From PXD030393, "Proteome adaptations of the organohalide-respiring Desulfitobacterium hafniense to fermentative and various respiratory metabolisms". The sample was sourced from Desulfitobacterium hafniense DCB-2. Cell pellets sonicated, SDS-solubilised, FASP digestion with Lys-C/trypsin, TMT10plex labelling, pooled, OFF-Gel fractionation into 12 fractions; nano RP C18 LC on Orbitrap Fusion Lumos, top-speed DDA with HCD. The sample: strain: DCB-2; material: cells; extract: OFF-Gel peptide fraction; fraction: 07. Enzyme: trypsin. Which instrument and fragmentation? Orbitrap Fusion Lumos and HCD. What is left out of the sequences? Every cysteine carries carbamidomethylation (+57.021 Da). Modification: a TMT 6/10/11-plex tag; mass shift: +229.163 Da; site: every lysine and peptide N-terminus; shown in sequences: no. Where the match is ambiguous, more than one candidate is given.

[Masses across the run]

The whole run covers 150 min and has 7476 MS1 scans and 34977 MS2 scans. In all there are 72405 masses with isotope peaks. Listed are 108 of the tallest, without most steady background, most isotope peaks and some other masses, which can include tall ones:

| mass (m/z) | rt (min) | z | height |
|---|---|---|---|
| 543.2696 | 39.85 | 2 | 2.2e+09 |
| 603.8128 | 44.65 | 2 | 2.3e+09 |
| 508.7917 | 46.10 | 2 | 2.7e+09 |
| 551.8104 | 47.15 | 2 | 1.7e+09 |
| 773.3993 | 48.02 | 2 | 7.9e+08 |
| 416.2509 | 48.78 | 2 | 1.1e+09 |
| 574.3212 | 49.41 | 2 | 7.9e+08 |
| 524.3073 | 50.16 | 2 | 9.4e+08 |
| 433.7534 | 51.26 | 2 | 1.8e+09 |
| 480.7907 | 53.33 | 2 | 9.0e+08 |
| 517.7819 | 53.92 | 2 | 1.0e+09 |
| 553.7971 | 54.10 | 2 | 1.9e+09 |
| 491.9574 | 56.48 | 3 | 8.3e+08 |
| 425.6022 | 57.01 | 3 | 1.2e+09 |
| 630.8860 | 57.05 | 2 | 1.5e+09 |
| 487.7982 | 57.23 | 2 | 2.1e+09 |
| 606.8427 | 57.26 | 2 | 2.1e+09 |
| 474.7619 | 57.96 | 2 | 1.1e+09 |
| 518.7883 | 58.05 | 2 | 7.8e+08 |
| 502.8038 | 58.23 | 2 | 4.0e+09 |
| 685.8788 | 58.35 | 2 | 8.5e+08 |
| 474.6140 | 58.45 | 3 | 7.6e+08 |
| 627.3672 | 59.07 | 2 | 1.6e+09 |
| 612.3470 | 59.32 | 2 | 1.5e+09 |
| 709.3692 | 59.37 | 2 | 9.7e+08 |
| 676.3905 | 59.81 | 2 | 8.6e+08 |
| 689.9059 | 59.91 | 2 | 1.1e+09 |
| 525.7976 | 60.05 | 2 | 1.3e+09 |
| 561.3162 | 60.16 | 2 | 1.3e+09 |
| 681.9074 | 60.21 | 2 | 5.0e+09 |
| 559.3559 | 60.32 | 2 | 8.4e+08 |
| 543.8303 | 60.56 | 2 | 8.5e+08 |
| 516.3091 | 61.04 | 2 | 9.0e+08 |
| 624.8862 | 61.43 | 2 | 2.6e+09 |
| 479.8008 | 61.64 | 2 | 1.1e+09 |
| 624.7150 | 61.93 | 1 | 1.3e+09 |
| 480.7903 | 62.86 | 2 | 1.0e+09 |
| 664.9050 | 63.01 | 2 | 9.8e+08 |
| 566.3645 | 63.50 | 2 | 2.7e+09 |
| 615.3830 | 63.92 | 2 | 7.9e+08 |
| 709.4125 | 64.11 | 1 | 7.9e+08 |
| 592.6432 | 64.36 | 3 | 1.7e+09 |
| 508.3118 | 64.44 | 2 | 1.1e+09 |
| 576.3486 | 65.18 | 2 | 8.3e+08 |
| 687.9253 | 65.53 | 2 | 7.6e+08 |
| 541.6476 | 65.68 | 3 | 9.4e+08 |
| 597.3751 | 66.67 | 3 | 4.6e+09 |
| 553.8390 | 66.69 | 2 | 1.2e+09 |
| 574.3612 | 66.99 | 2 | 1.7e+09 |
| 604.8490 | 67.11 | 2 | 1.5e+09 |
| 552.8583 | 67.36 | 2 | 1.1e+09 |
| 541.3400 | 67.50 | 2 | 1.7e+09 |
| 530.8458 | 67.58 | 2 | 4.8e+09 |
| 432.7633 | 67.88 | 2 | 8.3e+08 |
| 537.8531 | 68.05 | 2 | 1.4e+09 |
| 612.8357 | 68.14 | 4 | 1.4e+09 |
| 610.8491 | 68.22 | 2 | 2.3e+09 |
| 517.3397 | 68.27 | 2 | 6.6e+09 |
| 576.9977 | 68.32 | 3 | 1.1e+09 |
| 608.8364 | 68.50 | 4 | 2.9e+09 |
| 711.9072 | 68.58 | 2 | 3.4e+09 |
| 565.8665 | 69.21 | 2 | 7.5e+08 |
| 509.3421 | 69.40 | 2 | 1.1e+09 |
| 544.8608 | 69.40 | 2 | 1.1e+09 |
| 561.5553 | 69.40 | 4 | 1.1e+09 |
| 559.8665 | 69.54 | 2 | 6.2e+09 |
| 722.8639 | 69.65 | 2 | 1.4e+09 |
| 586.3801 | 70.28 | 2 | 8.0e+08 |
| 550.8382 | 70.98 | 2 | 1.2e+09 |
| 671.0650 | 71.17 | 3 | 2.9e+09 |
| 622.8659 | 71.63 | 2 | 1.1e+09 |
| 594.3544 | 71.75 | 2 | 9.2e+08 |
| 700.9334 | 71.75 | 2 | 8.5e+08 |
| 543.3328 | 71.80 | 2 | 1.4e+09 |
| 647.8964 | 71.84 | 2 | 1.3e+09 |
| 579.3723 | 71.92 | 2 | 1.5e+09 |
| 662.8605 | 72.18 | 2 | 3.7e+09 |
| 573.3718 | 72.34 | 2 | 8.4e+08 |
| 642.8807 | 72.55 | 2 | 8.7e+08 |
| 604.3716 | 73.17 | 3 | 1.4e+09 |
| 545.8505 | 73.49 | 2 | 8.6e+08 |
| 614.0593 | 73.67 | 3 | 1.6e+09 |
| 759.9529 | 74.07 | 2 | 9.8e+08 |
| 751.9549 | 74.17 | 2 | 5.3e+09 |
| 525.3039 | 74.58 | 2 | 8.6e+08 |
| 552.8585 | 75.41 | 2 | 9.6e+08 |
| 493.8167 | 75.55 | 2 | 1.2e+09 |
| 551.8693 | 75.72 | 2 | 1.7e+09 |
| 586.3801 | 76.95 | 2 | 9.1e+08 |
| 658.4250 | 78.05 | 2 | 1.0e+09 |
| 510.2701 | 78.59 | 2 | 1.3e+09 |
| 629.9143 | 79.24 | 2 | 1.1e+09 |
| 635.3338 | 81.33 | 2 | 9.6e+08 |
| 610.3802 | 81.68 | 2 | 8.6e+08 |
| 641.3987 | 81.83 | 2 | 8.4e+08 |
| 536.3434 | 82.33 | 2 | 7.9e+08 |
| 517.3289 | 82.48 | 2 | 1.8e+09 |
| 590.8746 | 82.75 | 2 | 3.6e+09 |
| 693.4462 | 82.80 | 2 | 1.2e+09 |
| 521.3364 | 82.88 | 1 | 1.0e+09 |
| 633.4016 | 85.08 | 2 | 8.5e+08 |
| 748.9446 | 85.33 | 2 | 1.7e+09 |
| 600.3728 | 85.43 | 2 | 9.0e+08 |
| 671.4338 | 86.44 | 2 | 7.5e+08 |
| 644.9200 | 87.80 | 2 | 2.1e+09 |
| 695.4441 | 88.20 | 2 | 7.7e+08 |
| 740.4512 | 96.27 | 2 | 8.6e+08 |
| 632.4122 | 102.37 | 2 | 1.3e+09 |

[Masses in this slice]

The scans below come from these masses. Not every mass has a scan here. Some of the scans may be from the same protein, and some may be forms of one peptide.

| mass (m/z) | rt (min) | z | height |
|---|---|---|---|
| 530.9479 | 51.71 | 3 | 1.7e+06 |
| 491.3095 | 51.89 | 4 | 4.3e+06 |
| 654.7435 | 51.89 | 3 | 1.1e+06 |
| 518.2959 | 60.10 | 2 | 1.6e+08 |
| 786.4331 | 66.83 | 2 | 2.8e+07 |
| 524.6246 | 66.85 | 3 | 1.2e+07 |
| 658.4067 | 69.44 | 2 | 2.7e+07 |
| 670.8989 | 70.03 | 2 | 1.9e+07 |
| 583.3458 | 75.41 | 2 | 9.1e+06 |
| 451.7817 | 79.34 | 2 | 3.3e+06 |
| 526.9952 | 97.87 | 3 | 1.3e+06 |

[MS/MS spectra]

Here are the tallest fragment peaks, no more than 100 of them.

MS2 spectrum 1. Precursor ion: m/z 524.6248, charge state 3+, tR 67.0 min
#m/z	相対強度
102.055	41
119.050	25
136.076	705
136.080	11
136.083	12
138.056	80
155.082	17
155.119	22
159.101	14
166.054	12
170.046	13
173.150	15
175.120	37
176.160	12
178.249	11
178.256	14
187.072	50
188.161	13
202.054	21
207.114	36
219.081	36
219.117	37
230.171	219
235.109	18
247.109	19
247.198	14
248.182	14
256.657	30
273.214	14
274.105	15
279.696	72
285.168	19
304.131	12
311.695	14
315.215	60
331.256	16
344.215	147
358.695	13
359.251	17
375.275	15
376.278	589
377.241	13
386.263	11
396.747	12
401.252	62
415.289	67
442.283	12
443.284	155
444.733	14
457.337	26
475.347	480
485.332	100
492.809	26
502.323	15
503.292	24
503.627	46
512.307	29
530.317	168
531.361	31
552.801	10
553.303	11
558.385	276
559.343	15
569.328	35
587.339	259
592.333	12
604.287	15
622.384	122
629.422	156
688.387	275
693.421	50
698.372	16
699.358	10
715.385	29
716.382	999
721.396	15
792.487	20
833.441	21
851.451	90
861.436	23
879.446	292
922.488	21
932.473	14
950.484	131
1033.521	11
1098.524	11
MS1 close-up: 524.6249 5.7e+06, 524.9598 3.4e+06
Top hit: NVSGEYAM[+15.9949]VK
Certainty: 99%
Protein: Delta-aminolevulinic acid dehydratase (Dhaf_3351, B8G2L9)
Peak identities: 102.055 [imm. E], 136.076 [imm. Y], 187.072 [internal-GE], 207.114 [internal-YA-CO], 219.081 [internal-AM[+15.9949]], 230.171 [cleaved tag], 235.109 [internal-YA], 274.105 [internal-SGE], 279.696 [y3-CH4SO++], 311.695 [y3++], 344.215 [b1], 359.251 [y1-NH3], 376.278 [y1], 415.289 [a2], 443.284 [b2], 457.337 [y2-H2O], 475.347 [y2], 502.323 [a3], 503.292 [prec-CH4SO+++], 512.307 [b3-H2O], 530.317 [b3], 558.385 [y3-CH4SO], 559.343 [a4], 569.328 [b4-H2O], 587.339 [b4], 622.384 [y3], 629.422 [y4-CH4SO], 688.387 [a5], 693.421 [y4], 698.372 [b5-H2O], 699.358 [b5-NH3], 716.382 [b5], 792.487 [y5-CH4SO], 851.451 [a6], 861.436 [b6-H2O], 879.446 [b6], 922.488 [a7], 932.473 [b7-H2O], 950.484 [b7], 1033.521 [b8-CH4SO]

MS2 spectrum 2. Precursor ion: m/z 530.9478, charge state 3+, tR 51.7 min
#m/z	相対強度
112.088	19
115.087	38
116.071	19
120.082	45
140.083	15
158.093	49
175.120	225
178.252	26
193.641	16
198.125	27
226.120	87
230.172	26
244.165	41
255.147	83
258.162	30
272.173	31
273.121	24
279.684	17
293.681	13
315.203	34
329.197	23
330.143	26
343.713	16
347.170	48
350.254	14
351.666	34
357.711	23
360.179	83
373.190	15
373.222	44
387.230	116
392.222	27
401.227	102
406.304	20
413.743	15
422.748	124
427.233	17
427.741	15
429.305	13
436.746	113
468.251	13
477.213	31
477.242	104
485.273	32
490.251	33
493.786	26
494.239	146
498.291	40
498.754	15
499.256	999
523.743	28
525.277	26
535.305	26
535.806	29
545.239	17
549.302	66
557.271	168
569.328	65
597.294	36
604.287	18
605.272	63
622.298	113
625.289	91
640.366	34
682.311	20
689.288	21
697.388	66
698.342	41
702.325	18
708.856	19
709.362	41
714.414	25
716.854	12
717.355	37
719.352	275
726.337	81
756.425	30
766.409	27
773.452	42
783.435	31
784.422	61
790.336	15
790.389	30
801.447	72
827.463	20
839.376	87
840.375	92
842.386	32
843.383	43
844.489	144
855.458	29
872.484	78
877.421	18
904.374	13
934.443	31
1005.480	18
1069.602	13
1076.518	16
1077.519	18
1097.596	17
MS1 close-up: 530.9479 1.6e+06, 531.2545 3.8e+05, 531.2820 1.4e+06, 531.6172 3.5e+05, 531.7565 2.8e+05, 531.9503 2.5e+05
Top hit: REAAGSAPQFGDR
Certainty: 99%
Protein: Delta-aminolevulinic acid dehydratase (Dhaf_3351, B8G2L9)
Peak identities: 112.088 [imm. R-NH3], 120.082 [imm. F], 158.093 [y1-NH3], 175.120 [y1], 193.641 [b1++], 198.125 [internal-PQ-CO], 226.120 [internal-PQ], 230.172 [cleaved tag], 258.162 [b2++], 273.121 [y2-NH3], 293.681 [b3++], 329.197 [b4++], 330.143 [y3-NH3], 347.170 [y3], 351.666 [y6-NH3++], 357.711 [b5++], 360.179 [y6++], 373.190 [internal-PQF], 392.222 [b6-H2O++], 401.227 [b6++], 427.741 [b7-H2O++], 436.746 [b7++], 477.213 [y4-NH3], 485.273 [b8++], 494.239 [y4], 498.291 [b2-NH3], 525.277 [prec-NH3+++], 545.239 [internal-PQFGD], 549.302 [b9++], 569.328 [b3-NH3], 604.287 [y5-H2O], 605.272 [y5-NH3], 622.298 [y5], 640.366 [b4-NH3], 697.388 [b5-NH3], 702.325 [y6-NH3], 708.856 [b12++], 714.414 [b5], 719.352 [y6], 773.452 [a6], 783.435 [b6-H2O], 784.422 [b6-NH3], 790.389 [y7], 801.447 [b6], 844.489 [a7], 855.458 [b7-NH3], 872.484 [b7], 877.421 [y8], 934.443 [y9], 1005.480 [y10], 1069.602 [a9], 1076.518 [y11], 1077.519 [y11 13C], 1097.596 [b9]

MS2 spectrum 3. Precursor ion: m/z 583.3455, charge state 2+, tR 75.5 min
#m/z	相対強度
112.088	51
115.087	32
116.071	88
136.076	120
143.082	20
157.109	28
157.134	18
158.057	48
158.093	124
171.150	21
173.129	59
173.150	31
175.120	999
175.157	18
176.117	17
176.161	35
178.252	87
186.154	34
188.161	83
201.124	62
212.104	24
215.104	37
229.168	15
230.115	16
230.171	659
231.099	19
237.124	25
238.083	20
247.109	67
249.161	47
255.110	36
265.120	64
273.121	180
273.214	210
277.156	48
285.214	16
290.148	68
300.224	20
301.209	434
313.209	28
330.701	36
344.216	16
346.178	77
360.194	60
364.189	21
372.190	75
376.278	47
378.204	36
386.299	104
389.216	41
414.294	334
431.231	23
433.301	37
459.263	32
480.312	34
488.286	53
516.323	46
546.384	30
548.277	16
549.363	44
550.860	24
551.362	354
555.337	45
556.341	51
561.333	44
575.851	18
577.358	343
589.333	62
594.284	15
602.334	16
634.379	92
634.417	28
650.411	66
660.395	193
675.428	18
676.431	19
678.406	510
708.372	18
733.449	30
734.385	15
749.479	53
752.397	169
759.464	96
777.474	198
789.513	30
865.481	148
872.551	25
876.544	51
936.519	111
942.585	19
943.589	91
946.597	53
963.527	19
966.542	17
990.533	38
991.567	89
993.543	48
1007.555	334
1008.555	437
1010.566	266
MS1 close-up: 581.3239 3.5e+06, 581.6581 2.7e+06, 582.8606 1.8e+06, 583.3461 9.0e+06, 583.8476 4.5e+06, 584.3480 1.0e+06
Top hit: AIYTVVDR
Certainty: 99%
Protein: Nitrogen regulatory protein P-II (Dhaf_1144, B8G0Y8)
Peak identities: 112.088 [imm. R-NH3], 136.076 [imm. Y], 157.109 [y1-H2O], 158.093 [y1-NH3], 173.129 [internal-TV-CO], 175.120 [y1], 201.124 [internal-TV], 215.104 [internal-VD], 230.171 [cleaved tag], 237.124 [internal-YT-CO], 247.109 [internal-YT-H2O], 249.161 [internal-IY-CO], 265.120 [internal-YT], 273.121 [y2-NH3], 273.214 [a1], 277.156 [internal-IY], 290.148 [y2], 301.209 [b1], 346.178 [internal-YTV-H2O], 360.194 [internal-IYT-H2O], 364.189 [internal-YTV], 372.190 [y3-NH3], 378.204 [internal-IYT], 386.299 [a2], 389.216 [y3], 414.294 [b2], 488.286 [y4], 549.363 [a3], 577.358 [b3], 589.333 [y5], 650.411 [a4], 660.395 [b4-H2O], 678.406 [b4], 734.385 [y6-H2O], 749.479 [a5], 752.397 [y6], 759.464 [b5-H2O], 777.474 [b5], 865.481 [y7], 876.544 [b6], 991.567 [b7]

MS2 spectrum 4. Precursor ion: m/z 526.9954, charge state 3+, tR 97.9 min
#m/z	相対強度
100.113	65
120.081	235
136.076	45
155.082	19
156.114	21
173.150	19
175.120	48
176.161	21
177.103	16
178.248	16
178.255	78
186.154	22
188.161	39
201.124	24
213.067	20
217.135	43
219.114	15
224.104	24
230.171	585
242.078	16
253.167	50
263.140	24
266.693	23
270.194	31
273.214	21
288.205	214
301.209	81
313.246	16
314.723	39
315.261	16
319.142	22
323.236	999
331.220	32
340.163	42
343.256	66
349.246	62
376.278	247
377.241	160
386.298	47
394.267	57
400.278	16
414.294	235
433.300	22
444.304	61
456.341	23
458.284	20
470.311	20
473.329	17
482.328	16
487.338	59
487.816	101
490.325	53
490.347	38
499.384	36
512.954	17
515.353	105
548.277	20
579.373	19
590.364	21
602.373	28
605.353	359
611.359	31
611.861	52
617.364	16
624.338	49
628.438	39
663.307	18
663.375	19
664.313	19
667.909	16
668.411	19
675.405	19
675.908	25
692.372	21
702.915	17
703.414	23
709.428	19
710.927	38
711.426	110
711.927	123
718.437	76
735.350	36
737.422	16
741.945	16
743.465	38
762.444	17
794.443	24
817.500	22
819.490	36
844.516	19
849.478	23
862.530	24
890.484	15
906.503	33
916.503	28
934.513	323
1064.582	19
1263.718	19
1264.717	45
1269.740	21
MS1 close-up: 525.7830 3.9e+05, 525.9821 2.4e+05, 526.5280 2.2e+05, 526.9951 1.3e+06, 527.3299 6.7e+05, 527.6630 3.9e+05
Top hit: FLDLTDIRK
Certainty: 99%
Protein: Nitrogen regulatory protein P-II (Dhaf_1144, B8G0Y8)
Peak identities: 120.081 [imm. F], 230.171 [cleaved tag], 266.693 [y2++], 270.194 [internal-IR], 314.723 [y3-NH3++], 323.236 [y3++], 349.246 [a1], 376.278 [y1], 377.241 [b1], 487.816 [y6++], 490.325 [b2], 515.353 [y2-NH3], 605.353 [b3], 628.438 [y3-NH3], 718.437 [b4], 743.465 [y4-NH3], 819.490 [b5], 844.516 [y5-NH3], 916.503 [b6-H2O], 934.513 [b6]

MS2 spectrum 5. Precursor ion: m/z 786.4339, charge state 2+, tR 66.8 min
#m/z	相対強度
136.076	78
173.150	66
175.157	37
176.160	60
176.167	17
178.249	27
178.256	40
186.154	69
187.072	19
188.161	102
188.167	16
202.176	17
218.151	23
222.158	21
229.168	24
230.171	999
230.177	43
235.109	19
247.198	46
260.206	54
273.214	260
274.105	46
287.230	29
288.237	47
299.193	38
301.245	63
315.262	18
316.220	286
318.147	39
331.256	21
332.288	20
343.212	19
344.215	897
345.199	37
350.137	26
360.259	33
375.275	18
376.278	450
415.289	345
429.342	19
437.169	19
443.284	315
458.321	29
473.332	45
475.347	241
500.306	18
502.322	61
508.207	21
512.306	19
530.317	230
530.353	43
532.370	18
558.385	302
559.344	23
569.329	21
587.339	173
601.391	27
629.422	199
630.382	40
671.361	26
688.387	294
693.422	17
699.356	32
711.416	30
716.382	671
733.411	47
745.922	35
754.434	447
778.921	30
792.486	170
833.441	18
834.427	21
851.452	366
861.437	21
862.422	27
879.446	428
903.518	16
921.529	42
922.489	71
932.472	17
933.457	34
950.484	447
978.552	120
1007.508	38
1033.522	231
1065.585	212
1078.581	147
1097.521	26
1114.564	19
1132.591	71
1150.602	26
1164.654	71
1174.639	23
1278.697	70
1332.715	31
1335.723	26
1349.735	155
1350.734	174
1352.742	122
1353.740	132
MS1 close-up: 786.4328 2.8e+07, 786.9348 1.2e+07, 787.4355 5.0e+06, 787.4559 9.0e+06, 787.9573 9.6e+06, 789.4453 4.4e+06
Same neutral mass as scan 1, in a different charge state and at about the same time. The peaks in common include that scan's b3, b4, b5, b6, b7, y1, y2 and y4.
Top hit: NVSGEYAM[+15.9949]VK
Certainty: 99%
Protein: Delta-aminolevulinic acid dehydratase (Dhaf_3351, B8G2L9)
Peak identities: 136.076 [imm. Y], 187.072 [internal-GE], 230.171 [cleaved tag], 235.109 [internal-YA], 274.105 [internal-SGE], 316.220 [a1], 344.215 [b1], 350.137 [internal-GEY], 376.278 [y1], 415.289 [a2], 437.169 [internal-SGEY], 443.284 [b2], 458.321 [y2-NH3], 475.347 [y2], 502.322 [a3], 512.306 [b3-H2O], 530.317 [b3], 558.385 [y3-CH4SO], 559.344 [a4], 569.329 [b4-H2O], 587.339 [b4], 629.422 [y4-CH4SO], 688.387 [a5], 693.422 [y4], 699.356 [b5-NH3], 716.382 [b5], 754.434 [prec-CH4SO++], 792.486 [y5-CH4SO], 851.452 [a6], 861.437 [b6-H2O], 862.422 [b6-NH3], 879.446 [b6], 921.529 [y6-CH4SO], 922.489 [a7], 932.472 [b7-H2O], 933.457 [b7-NH3], 950.484 [b7], 978.552 [y7-CH4SO], 1033.522 [b8-CH4SO], 1065.585 [y8-CH4SO], 1097.521 [b8], 1132.591 [b9-CH4SO], 1164.654 [y9-CH4SO]

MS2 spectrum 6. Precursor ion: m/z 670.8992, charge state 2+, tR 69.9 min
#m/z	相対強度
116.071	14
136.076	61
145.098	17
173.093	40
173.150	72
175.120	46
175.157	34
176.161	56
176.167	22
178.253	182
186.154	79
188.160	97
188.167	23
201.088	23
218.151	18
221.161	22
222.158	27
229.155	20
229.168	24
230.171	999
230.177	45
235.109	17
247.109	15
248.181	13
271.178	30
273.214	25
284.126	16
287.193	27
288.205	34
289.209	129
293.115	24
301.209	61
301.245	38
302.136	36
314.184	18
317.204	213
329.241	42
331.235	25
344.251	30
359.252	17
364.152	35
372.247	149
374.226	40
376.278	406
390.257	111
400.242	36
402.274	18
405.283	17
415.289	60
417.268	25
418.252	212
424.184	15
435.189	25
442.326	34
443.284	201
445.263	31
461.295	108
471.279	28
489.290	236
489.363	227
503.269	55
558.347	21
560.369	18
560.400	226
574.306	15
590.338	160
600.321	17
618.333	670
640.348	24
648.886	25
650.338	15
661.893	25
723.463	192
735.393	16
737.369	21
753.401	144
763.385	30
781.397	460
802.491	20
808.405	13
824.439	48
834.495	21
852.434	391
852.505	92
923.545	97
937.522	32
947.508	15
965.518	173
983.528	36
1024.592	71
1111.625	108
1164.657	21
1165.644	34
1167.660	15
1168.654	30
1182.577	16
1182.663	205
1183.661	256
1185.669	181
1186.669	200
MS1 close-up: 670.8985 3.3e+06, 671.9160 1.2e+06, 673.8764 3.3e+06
Top hit: STAEYALK
Certainty: 99%
Protein: Nitrogen regulatory protein P-II (Dhaf_1144, B8G0Y8)
Peak identities: 136.076 [imm. Y], 145.098 [internal-TA-CO], 173.093 [internal-TA], 201.088 [internal-AE], 230.171 [cleaved tag], 235.109 [internal-YA], 284.126 [internal-TAE-H2O], 289.209 [a1], 293.115 [internal-EY], 302.136 [internal-TAE], 317.204 [b1], 359.252 [y1-NH3], 364.152 [internal-AEY], 376.278 [y1], 390.257 [a2], 400.242 [b2-H2O], 418.252 [b2], 435.189 [internal-AEYA], 461.295 [a3], 471.279 [b3-H2O], 489.290 [b3], 489.363 [y2], 560.400 [y3], 590.338 [a4], 600.321 [b4-H2O], 618.333 [b4], 661.893 [prec-H2O++], 723.463 [y4], 753.401 [a5], 763.385 [b5-H2O], 781.397 [b5], 824.439 [a6], 834.495 [y5-H2O], 852.434 [b6], 852.505 [y5], 923.545 [y6], 937.522 [a7], 947.508 [b7-H2O], 965.518 [b7], 1024.592 [y7]

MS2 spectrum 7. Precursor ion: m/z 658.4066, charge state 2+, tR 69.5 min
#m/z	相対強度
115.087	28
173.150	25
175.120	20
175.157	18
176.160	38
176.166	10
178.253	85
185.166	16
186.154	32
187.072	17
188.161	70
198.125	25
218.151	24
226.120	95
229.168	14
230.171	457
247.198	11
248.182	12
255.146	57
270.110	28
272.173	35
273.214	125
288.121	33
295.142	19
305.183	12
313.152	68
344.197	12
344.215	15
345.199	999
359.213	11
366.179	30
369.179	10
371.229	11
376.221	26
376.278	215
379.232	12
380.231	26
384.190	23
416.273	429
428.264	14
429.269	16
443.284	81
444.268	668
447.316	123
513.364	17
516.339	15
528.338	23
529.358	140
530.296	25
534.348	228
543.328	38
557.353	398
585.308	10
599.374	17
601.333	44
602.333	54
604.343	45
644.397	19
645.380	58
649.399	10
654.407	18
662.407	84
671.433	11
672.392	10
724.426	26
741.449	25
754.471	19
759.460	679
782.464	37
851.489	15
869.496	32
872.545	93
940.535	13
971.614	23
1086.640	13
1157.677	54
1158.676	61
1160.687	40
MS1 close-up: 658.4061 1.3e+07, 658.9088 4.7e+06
Top hit: DVLPQSAK
Certainty: 99%
Protein: 2,3-bisphosphoglycerate-independent phosphoglycerate mutase (gpmI, B8FXW0)
Peak identities: 198.125 [internal-PQ-CO], 226.120 [internal-PQ], 230.171 [cleaved tag], 295.142 [internal-PQS-H2O], 313.152 [internal-PQS], 345.199 [b1], 371.229 [y5-H2O++], 376.278 [y1], 380.231 [y5++], 384.190 [internal-PQSA], 416.273 [a2], 428.264 [y6-NH3++], 444.268 [b2], 447.316 [y2], 516.339 [y3-H2O], 529.358 [a3], 534.348 [y3], 557.353 [b3], 644.397 [y4-H2O], 645.380 [y4-NH3], 649.399 [prec-H2O++], 654.407 [b4], 662.407 [y4], 741.449 [y5-H2O], 754.471 [a5], 759.460 [y5], 782.464 [b5], 851.489 [b6-H2O], 869.496 [b6], 872.545 [y6], 940.535 [b7], 971.614 [y7]

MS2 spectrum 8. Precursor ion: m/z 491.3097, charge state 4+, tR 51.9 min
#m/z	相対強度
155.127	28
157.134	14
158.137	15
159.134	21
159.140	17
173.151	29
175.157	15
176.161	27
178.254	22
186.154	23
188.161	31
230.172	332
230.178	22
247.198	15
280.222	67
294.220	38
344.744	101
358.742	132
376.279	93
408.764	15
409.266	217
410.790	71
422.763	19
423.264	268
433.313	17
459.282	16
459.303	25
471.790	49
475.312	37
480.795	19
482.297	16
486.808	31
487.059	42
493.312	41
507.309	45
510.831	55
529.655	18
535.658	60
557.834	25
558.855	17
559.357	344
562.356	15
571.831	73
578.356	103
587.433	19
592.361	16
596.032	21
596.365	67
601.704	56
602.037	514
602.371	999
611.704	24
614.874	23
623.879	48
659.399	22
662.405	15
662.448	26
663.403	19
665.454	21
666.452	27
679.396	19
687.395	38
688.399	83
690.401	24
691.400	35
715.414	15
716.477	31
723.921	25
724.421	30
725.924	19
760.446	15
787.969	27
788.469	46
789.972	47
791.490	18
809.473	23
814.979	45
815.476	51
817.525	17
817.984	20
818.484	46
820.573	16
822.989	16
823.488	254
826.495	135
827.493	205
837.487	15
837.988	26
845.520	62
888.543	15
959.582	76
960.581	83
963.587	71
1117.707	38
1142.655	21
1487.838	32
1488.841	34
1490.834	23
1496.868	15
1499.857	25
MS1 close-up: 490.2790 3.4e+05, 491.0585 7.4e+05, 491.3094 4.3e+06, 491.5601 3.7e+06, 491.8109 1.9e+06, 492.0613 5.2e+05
Top hit: KEEPAESKK
Certainty: 99%
Protein: Sec-independent protein translocase protein TatA (tatA, B8G0N0)
Peak identities: 230.172 [cleaved tag], 294.220 [b1++], 358.742 [b2++], 376.279 [y1], 410.790 [y3++], 423.264 [b3++], 471.790 [b4++], 475.312 [y4++], 486.808 [prec-H2O++++], 487.059 [prec-NH3++++], 507.309 [b5++], 510.831 [y5++], 529.655 [b8+++], 559.357 [y6++], 571.831 [b6++], 587.433 [b1], 614.874 [y7-H2O++], 623.879 [y7++], 679.396 [y8-H2O++], 688.399 [y8++], 716.477 [b2], 817.525 [a3], 820.573 [y3], 845.520 [b3], 1117.707 [y6], 1142.655 [b6]

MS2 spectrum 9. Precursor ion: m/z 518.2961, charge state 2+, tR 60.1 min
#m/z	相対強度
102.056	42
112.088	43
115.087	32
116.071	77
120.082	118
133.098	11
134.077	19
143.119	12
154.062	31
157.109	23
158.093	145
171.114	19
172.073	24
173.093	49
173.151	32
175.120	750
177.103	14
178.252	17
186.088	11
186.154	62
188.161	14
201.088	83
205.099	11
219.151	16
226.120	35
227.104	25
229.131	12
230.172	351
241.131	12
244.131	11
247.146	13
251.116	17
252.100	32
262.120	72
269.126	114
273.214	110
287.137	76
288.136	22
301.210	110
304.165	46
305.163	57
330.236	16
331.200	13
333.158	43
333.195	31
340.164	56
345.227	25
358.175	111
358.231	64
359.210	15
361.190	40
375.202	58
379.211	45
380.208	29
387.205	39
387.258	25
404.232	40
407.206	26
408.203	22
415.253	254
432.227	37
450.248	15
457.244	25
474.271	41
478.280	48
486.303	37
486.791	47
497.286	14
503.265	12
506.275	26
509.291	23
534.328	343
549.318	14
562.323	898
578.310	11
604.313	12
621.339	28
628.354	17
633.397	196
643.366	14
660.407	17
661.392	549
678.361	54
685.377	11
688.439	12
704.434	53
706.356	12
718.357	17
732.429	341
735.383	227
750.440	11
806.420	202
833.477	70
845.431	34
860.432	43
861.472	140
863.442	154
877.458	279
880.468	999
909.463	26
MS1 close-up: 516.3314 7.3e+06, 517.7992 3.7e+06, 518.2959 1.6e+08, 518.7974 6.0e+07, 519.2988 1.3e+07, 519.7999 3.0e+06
Top hit: AGGFVAER
Certainty: 90%
Protein: CoA-binding domain protein (Dhaf_3087, B8G049)
Peak identities: 102.056 [imm. E], 112.088 [imm. R-NH3], 120.082 [imm. F], 143.119 [internal-VA-CO], 157.109 [y1-H2O], 158.093 [y1-NH3], 171.114 [internal-VA], 173.093 [internal-AE-CO], 175.120 [y1], 177.103 [internal-GF-CO], 201.088 [internal-AE], 205.099 [internal-GF], 219.151 [internal-FV-CO], 230.172 [cleaved tag], 247.146 [internal-FV], 262.120 [internal-GGF], 273.214 [a1], 287.137 [y2-NH3], 301.210 [b1], 304.165 [y2], 330.236 [a2], 358.175 [y3-NH3], 358.231 [b2], 361.190 [internal-GGFV], 375.202 [y3], 387.258 [a3], 415.253 [b3], 457.244 [y4-NH3], 474.271 [y4], 509.291 [prec-H2O++], 534.328 [a4], 562.323 [b4], 604.313 [y5-NH3], 621.339 [y5], 633.397 [a5], 661.392 [b5], 678.361 [y6], 704.434 [a6], 718.357 [y7-NH3], 732.429 [b6], 735.383 [y7], 833.477 [a7], 861.472 [b7]

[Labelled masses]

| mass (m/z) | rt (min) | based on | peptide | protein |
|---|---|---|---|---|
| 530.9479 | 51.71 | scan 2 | REAAGSAPQFGDR | Delta-aminolevulinic acid dehydratase (B8G2L9) |
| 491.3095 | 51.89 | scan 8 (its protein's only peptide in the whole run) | KEEPAESKK | tatA (rests on one peptide) |
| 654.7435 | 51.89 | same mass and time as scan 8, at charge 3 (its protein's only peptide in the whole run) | KEEPAESKK | tatA (rests on one peptide) |
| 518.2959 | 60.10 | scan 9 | AGGFVAER | CoA-binding domain protein (B8G049) |
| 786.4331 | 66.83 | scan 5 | NVSGEYAM[+15.9949]VK | Delta-aminolevulinic acid dehydratase (B8G2L9) |
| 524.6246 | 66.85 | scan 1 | NVSGEYAM[+15.9949]VK | Delta-aminolevulinic acid dehydratase (B8G2L9) |
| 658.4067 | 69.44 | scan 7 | DVLPQSAK | gpmI |
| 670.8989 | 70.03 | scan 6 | STAEYALK | Nitrogen regulatory protein P-II (B8G0Y8) |
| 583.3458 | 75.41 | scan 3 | AIYTVVDR | Nitrogen regulatory protein P-II (B8G0Y8) |
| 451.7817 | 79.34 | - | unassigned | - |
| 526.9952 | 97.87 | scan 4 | FLDLTDIRK | Nitrogen regulatory protein P-II (B8G0Y8) |

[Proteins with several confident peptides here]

- Scans 1, 2 and 5: 2 peptides of Delta-aminolevulinic acid dehydratase (Dhaf_3351, B8G2L9). These scans cover residues 204-216 and 271-280 of its 326 residues.
- Scans 3, 4 and 6: 3 peptides of Nitrogen regulatory protein P-II (Dhaf_1144, B8G0Y8). These scans cover residues 53-61, 71-78 and 125-132 of its 221 residues.